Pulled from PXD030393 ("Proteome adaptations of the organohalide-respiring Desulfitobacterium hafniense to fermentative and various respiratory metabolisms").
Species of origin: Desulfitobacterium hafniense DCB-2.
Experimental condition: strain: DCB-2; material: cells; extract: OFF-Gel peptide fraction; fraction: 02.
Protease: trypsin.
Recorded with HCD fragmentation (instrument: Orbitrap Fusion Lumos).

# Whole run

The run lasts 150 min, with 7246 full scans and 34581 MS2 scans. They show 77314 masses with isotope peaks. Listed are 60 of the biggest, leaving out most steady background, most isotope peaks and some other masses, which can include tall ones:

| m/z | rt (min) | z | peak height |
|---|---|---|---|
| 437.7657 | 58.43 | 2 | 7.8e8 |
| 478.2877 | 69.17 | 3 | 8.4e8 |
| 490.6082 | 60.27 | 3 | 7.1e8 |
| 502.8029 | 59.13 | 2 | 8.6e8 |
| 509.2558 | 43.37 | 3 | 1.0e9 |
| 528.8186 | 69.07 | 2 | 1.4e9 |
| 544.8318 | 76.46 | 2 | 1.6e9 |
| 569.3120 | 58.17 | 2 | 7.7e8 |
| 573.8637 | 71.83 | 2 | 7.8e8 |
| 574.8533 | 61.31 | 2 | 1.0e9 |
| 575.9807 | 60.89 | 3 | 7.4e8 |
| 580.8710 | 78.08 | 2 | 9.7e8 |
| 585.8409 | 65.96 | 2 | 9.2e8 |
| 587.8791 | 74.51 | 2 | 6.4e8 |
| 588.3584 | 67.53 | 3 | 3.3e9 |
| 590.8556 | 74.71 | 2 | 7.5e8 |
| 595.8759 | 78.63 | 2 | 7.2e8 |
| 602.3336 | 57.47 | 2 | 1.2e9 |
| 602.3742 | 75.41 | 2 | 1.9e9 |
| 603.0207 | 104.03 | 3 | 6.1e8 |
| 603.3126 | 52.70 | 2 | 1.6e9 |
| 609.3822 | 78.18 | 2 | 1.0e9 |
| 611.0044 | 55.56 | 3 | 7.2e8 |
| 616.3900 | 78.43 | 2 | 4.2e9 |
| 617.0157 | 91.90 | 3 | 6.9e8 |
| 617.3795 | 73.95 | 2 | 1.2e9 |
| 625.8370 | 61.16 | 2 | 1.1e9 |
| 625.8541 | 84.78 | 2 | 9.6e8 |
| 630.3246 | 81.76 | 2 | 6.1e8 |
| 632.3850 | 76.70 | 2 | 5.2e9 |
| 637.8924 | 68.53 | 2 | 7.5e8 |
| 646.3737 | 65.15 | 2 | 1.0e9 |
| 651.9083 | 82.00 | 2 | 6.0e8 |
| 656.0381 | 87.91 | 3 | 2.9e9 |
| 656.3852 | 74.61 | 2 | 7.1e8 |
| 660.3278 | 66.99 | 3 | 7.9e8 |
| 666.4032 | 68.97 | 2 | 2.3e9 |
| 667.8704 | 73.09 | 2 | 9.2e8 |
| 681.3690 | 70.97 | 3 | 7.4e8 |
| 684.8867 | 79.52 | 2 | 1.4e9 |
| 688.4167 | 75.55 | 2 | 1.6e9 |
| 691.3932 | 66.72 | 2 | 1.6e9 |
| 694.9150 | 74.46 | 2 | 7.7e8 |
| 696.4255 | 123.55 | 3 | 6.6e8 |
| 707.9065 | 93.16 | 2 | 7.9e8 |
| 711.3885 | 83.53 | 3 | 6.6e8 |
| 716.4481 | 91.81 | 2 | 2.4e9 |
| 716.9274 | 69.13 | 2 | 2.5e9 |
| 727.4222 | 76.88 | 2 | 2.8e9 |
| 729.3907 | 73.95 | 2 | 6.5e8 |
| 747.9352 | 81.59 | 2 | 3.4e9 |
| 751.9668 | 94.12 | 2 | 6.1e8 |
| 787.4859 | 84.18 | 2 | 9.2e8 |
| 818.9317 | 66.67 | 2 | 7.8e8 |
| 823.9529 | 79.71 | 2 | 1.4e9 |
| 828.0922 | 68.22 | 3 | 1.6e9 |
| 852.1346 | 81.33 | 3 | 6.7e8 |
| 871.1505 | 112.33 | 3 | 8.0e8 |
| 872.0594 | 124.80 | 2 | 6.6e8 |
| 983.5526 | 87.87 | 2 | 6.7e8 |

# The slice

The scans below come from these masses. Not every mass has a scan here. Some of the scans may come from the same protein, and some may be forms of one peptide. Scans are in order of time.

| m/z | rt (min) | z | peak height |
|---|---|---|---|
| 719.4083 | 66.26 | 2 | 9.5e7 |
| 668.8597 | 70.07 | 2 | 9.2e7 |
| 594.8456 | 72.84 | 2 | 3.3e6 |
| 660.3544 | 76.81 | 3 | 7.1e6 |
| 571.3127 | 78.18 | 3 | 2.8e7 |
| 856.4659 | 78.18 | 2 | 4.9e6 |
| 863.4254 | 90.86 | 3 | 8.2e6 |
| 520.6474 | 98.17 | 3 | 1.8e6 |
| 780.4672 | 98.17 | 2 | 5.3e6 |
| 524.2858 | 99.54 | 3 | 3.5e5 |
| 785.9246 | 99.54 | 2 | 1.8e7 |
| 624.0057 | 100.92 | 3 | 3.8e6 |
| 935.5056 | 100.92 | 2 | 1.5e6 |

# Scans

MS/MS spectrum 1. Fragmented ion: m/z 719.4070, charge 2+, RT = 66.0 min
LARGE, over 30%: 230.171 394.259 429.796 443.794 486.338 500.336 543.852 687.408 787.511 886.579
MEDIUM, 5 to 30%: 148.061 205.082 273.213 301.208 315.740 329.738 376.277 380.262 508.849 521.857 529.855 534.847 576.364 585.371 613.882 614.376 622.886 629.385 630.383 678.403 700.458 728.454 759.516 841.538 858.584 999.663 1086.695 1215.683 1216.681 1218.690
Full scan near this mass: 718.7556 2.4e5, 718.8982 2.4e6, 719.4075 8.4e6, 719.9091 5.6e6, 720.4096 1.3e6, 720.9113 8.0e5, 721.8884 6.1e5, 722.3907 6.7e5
Shortlist: {"(+229.16)-AK(+229.16)EVISM(+15.99)GE": "very high, 99%"}
Ion assignments: 148.061: y1, 205.082: y2, 230.171: whole tag, 273.213: a1, 301.208: b1, 443.794: b4++, 500.336: b5++, 534.847: b6-H2O++, 543.852: b6++, 687.408: p-CH4SO++, 759.516: a3, 787.511: b3, 858.584: a4, 886.579: b4, 999.663: b5, 1086.695: b6

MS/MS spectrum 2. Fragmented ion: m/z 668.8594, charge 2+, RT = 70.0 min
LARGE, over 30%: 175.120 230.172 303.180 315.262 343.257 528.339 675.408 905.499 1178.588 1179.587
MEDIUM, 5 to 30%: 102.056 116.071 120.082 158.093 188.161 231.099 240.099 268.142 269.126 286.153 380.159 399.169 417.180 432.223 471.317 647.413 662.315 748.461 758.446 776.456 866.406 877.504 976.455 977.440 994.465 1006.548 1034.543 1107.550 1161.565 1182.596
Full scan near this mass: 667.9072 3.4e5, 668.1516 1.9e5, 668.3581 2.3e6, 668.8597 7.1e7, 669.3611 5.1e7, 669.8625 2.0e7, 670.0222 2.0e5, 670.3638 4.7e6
Shortlist: {"(+229.16)-IQGFTEEQR": "very high, 99%"}
Ion assignments: 102.056: imm E, 120.082: imm F, 158.093: y1-NH3, 175.120: y1, 230.172: whole tag, 231.099: internal-TE, 286.153: y2-NH3, 303.180: y2, 315.262: a1, 343.257: b1, 432.223: y3, 471.317: b2, 528.339: b3, 647.413: a4, 662.315: y5, 675.408: b4, 748.461: a5, 758.446: b5-H2O, 776.456: b5, 866.406: y7, 877.504: a6, 905.499: b6, 976.455: y8-H2O, 977.440: y8-NH3, 994.465: y8, 1006.548: a7, 1034.543: b7

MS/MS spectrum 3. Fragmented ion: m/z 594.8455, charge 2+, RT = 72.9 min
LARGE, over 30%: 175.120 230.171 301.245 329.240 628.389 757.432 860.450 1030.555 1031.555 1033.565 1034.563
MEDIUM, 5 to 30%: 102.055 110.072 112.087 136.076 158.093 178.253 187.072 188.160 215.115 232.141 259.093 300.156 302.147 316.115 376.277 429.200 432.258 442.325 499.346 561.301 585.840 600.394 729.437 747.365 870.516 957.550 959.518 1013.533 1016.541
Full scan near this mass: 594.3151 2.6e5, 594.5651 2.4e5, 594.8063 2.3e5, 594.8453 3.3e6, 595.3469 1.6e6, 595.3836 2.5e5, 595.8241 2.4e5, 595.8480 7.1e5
Shortlist: {"(+229.16)-VLGEEISGR": "very high, 99%"}
Ion assignments: 102.055: imm E, 112.087: imm R-NH3, 158.093: y1-NH3, 175.120: y1, 187.072: internal-GE, 215.115: y2-NH3, 230.171: whole tag, 232.141: y2, 259.093: internal-EE, 300.156: internal-LGE, 301.245: a1, 302.147: y3-NH3, 316.115: internal-GEE, 329.240: b1, 429.200: internal-LGEE, 432.258: y4, 442.325: b2, 499.346: b3, 561.301: y5, 585.840: p-H2O++, 600.394: a4, 628.389: b4, 729.437: a5, 747.365: y7, 757.432: b5, 860.450: y8, 870.516: b6, 957.550: b7

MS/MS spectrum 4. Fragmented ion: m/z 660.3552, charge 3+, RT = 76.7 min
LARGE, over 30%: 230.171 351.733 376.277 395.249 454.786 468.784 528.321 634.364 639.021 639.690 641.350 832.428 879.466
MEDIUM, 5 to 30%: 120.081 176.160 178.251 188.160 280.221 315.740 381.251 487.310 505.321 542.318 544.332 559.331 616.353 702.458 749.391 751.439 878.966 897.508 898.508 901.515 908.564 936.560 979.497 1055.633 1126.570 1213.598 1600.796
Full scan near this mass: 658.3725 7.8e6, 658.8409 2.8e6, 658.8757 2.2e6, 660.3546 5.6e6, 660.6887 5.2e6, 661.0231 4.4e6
Shortlist: {"(+229.16)-K(+229.16)DSFFM(+15.99)DEEK(+229.16)": "very high, 99%"}
Ion assignments: 120.081: imm F, 230.171: whole tag, 351.733: b2++, 376.277: y1, 395.249: b3++, 468.784: b4++, 487.310: y2-H2O, 505.321: y2, 542.318: b5++, 616.353: y3-H2O, 634.364: y3, 639.021: p-CH4SO+++, 702.458: b2, 749.391: y4, 832.428: y5-CH4SO, 908.564: a4, 936.560: b4, 979.497: y6-CH4SO, 1126.570: y7-CH4SO, 1213.598: y8-CH4SO

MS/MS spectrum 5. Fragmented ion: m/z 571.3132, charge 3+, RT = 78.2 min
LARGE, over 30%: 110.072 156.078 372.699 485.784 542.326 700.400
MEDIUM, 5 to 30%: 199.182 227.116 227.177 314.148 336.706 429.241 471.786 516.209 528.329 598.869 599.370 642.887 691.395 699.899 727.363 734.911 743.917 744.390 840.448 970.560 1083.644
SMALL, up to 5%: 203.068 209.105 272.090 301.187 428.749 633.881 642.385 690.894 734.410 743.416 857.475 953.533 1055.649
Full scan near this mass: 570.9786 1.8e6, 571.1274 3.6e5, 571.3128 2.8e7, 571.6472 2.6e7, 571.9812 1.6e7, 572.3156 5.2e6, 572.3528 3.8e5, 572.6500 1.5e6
Shortlist: {"(+229.16)-NREDILLISDSAH": "very high, 99%"}
Ion assignments: 110.072: imm H, 156.078: y1, 199.182: internal-IL-CO, 203.068: internal-SD, 209.105: y2-H2O, 227.116: y2, 227.177: internal-IL, 314.148: y3, 372.699: b4++, 429.241: b5++, 485.784: b6++, 516.209: y5, 542.326: b7++, 598.869: b8++, 599.370: b8++ iso1, 642.385: b9++, 642.887: b9++ iso1, 690.894: b10-H2O++, 691.395: b10-H2O++ iso1, 699.899: b10++, 727.363: b4-NH3, 734.410: b11-H2O++, 743.416: b11++, 744.390: b4, 840.448: b5-NH3, 857.475: b5, 953.533: b6-NH3, 970.560: b6, 1055.649: a7, 1083.644: b7

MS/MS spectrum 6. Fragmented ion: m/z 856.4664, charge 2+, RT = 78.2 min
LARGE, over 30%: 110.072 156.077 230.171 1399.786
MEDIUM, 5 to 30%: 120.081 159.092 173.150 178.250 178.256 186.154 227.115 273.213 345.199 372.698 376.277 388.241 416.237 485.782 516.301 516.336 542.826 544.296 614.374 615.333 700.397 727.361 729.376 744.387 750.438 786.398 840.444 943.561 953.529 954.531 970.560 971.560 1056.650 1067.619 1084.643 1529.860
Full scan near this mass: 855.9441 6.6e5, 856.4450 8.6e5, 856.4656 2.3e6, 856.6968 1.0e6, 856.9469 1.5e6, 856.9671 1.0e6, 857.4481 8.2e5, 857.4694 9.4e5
Same neutral mass as scan 5, in a different charge state and at about the same time. The peaks in common include scan 5's b4, b6, b6++, y1 and y2.
Shortlist: {"(+229.16)-NREDILLISDSAH": "moderate, 80%", "none of these": "very low, 20%"}
Ion assignments: 110.072: imm H, 156.077: y1, 227.115: y2, 230.171: whole tag, 485.782: b6++, 727.361: b4-NH3, 744.387: b4, 840.444: b5-NH3, 953.529: b6-NH3, 970.560: b6

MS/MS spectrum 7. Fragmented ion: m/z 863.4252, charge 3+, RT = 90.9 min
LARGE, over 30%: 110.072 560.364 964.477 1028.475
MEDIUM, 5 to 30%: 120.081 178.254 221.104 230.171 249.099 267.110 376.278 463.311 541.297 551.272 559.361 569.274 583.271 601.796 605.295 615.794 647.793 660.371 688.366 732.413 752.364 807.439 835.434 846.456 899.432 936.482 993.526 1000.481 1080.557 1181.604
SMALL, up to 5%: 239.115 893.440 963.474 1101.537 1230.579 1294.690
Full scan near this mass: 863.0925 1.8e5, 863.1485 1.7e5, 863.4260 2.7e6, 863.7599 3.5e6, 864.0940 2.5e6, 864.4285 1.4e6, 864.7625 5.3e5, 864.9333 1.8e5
Shortlist: {"(+229.16)-M(+15.99)NNFFEHEITSFNGDPSK(+229.16)": "very high, 99%"}
Ion assignments: 110.072: imm H, 120.081: imm F, 230.171: whole tag, 239.115: internal-EH-CO, 249.099: internal-EH-H2O, 267.110: internal-EH, 376.278: y1, 463.311: y2, 541.297: b3-CH4SO, 560.364: y3, 583.271: b7++, 605.295: b3, 647.793: b8++, 688.366: b4-CH4SO, 732.413: y5, 752.364: b4, 835.434: b5-CH4SO, 846.456: y6, 899.432: b5, 964.477: b6-CH4SO, 993.526: y7, 1000.481: a6, 1028.475: b6, 1080.557: y8, 1101.537: b7-CH4SO, 1181.604: y9, 1230.579: b8-CH4SO, 1294.690: y10

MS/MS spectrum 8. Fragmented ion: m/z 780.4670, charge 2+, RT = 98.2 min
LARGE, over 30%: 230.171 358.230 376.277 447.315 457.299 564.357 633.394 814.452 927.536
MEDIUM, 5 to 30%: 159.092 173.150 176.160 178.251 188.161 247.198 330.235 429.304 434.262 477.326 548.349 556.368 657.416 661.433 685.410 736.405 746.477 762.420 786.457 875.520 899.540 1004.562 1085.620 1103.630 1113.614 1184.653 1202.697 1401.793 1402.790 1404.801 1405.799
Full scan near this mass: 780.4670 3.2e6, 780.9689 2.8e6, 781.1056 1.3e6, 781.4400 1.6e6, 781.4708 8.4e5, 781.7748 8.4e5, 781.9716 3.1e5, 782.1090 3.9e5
Shortlist: {"(+229.16)-QVVEELWAK(+229.16)": "very high, 99%"}
Ion assignments: 159.092: imm W, 230.171: whole tag, 330.235: a1, 358.230: b1, 376.277: y1, 429.304: a2, 447.315: y2, 457.299: b2, 556.368: b3, 633.394: y3, 657.416: a4, 685.410: b4, 746.477: y4, 786.457: a5, 814.452: b5, 875.520: y5, 899.540: a6, 927.536: b6, 1004.562: y6, 1085.620: y7-H2O, 1103.630: y7, 1113.614: b7, 1184.653: b8, 1202.697: y8

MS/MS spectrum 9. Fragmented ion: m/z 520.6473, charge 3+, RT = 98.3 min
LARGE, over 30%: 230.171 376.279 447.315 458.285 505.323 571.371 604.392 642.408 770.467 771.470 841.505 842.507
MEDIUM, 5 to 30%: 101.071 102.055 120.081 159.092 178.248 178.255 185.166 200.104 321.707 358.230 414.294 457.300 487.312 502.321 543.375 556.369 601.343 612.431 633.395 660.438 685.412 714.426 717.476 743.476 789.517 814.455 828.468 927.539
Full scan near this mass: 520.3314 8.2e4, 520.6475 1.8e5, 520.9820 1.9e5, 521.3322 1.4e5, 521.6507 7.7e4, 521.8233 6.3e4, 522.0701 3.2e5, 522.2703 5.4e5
The same neutral mass as scan 8, at another charge and at about the same time. Shared peaks include scan 8's b2, b3, b4, b5, b6, y1, y2 and y3.
Shortlist: {"(+229.16)-QVVEELWAK(+229.16)": "very high, 99%"}
Ion assignments: 101.071: imm Q, 102.055: imm E, 159.092: imm W, 230.171: whole tag, 358.230: b1, 376.279: y1, 447.315: y2, 457.300: b2, 556.369: b3, 633.395: y3, 685.412: b4, 814.455: b5, 927.539: b6

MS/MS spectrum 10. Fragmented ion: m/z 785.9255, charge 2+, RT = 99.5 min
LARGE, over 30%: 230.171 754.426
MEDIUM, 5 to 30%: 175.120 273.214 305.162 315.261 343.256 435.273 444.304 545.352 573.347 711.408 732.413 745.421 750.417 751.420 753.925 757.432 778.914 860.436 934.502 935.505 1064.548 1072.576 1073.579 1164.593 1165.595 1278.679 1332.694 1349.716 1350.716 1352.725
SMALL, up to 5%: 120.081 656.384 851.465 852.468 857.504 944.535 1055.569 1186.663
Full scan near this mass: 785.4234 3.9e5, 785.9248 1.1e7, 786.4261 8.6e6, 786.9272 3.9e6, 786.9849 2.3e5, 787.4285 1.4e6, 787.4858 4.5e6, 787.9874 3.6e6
Shortlist: {"(+229.16)-LTEM(+15.99)TVSEIFR": "very high, 99%"}
Ion assignments: 120.081: imm F, 175.120: y1, 230.171: whole tag, 305.162: y2-NH3, 315.261: a1, 343.256: b1, 435.273: y3, 444.304: b2, 545.352: a3, 573.347: b3, 656.384: b4-CH4SO, 732.413: y6-H2O, 750.417: y6, 753.925: p-CH4SO++, 757.432: b5-CH4SO, 851.465: y7, 934.502: y8-CH4SO, 1072.576: b8-CH4SO, 1164.593: y10-CH4SO

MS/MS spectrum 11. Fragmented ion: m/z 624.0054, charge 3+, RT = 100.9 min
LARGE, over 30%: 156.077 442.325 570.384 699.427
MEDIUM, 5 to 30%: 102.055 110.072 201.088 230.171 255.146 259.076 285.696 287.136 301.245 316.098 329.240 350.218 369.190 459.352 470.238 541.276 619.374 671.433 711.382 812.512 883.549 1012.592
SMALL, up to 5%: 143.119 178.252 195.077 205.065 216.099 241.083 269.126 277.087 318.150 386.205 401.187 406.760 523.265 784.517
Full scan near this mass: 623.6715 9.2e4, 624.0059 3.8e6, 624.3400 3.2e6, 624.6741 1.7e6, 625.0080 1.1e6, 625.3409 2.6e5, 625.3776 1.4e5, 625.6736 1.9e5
Shortlist: {"(+229.16)-VIQELAEM(+15.99)GIATNVH": "very high, 99%"}
Ion assignments: 102.055: imm E, 110.072: imm H, 156.077: y1, 201.088: internal-AE, 205.065: internal-M(+15.99)G, 216.099: internal-TN, 230.171: whole tag, 255.146: y2, 259.076: internal-EM(+15.99)-H2O, 269.126: internal-ATN-H2O, 277.087: internal-EM(+15.99), 287.136: internal-ATN, 301.245: a1, 318.150: internal-M(+15.99)GI, 329.240: b1, 369.190: y3, 386.205: internal-ATNV, 442.325: b2, 470.238: y4, 523.265: y5-H2O, 541.276: y5, 570.384: b3, 671.433: a4, 699.427: b4, 711.382: y7, 784.517: a5, 812.512: b5, 883.549: b6, 1012.592: b7

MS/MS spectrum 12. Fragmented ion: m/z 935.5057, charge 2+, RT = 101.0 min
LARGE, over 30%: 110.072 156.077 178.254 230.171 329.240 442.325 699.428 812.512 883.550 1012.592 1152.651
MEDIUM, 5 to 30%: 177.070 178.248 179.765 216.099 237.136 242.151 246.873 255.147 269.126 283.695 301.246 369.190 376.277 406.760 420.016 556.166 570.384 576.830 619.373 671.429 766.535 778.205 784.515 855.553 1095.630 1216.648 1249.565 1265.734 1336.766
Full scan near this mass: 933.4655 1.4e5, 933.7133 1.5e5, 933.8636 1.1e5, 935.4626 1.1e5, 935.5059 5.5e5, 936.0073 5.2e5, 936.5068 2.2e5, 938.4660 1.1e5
The same neutral mass as scan 11, at another charge and at about the same time. Recurring here: that scan's b3, b4, b5, b6, b7, y1, y2 and y3.
Shortlist: {"(+229.16)-VIQELAEM(+15.99)GIATNVH": "very high, 99%"}
Ion assignments: 110.072: imm H, 156.077: y1, 216.099: internal-TN, 230.171: whole tag, 237.136: y2-H2O, 242.151: internal-IQ, 255.147: y2, 301.246: a1, 329.240: b1, 369.190: y3, 442.325: b2, 570.384: b3, 671.429: a4, 699.428: b4, 784.515: a5, 812.512: b5, 855.553: a6, 883.550: b6, 1012.592: b7, 1095.630: b8-CH4SO, 1152.651: b9-CH4SO, 1216.648: b9, 1265.734: b10-CH4SO, 1336.766: b11-CH4SO

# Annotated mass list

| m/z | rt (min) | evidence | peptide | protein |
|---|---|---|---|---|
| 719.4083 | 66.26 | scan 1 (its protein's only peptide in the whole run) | (+229.16)-AK(+229.16)EVISM(+15.99)GE | rpmF (rests on one peptide) |
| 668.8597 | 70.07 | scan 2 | (+229.16)-IQGFTEEQR | DegT/DnrJ/EryC1/StrS aminotransferase (B8FZM3) |
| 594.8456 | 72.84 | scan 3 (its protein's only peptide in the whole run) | (+229.16)-VLGEEISGR | Peptidase C39-like domain-containing protein (B8FYF9) (rests on one peptide) |
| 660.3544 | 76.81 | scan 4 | (+229.16)-K(+229.16)DSFFM(+15.99)DEEK(+229.16) | DegT/DnrJ/EryC1/StrS aminotransferase (B8FZM3) |
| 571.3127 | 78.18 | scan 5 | (+229.16)-NREDILLISDSAH | DegT/DnrJ/EryC1/StrS aminotransferase (B8FZM3) |
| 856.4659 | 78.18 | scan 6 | (+229.16)-NREDILLISDSAH (uncertain) | DegT/DnrJ/EryC1/StrS aminotransferase (B8FZM3), if the peptide is right |
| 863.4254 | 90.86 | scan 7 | (+229.16)-M(+15.99)NNFFEHEITSFNGDPSK(+229.16) | aroK |
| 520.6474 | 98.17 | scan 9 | (+229.16)-QVVEELWAK(+229.16) | aroK |
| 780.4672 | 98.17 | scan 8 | (+229.16)-QVVEELWAK(+229.16) | aroK |
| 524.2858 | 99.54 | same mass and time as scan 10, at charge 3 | (+229.16)-LTEM(+15.99)TVSEIFR | aroK |
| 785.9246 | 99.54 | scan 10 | (+229.16)-LTEM(+15.99)TVSEIFR | aroK |
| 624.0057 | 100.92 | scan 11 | (+229.16)-VIQELAEM(+15.99)GIATNVH | DegT/DnrJ/EryC1/StrS aminotransferase (B8FZM3) |
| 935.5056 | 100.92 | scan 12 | (+229.16)-VIQELAEM(+15.99)GIATNVH | DegT/DnrJ/EryC1/StrS aminotransferase (B8FZM3) |

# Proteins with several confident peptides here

- Scans 2, 4, 5, 11 and 12: 4 peptides of DegT/DnrJ/EryC1/StrS aminotransferase (Dhaf_1037, B8FZM3). These scans cover residues 105-114, 149-161, 304-312 and 315-329 of its 389 residues. Scan 6 may belong here too.
- Scans 7, 8, 9 and 10: 3 peptides of Shikimate kinase (aroK, B8FQ91). These scans cover residues 1-18, 72-82 and 158-166 of its 207 residues.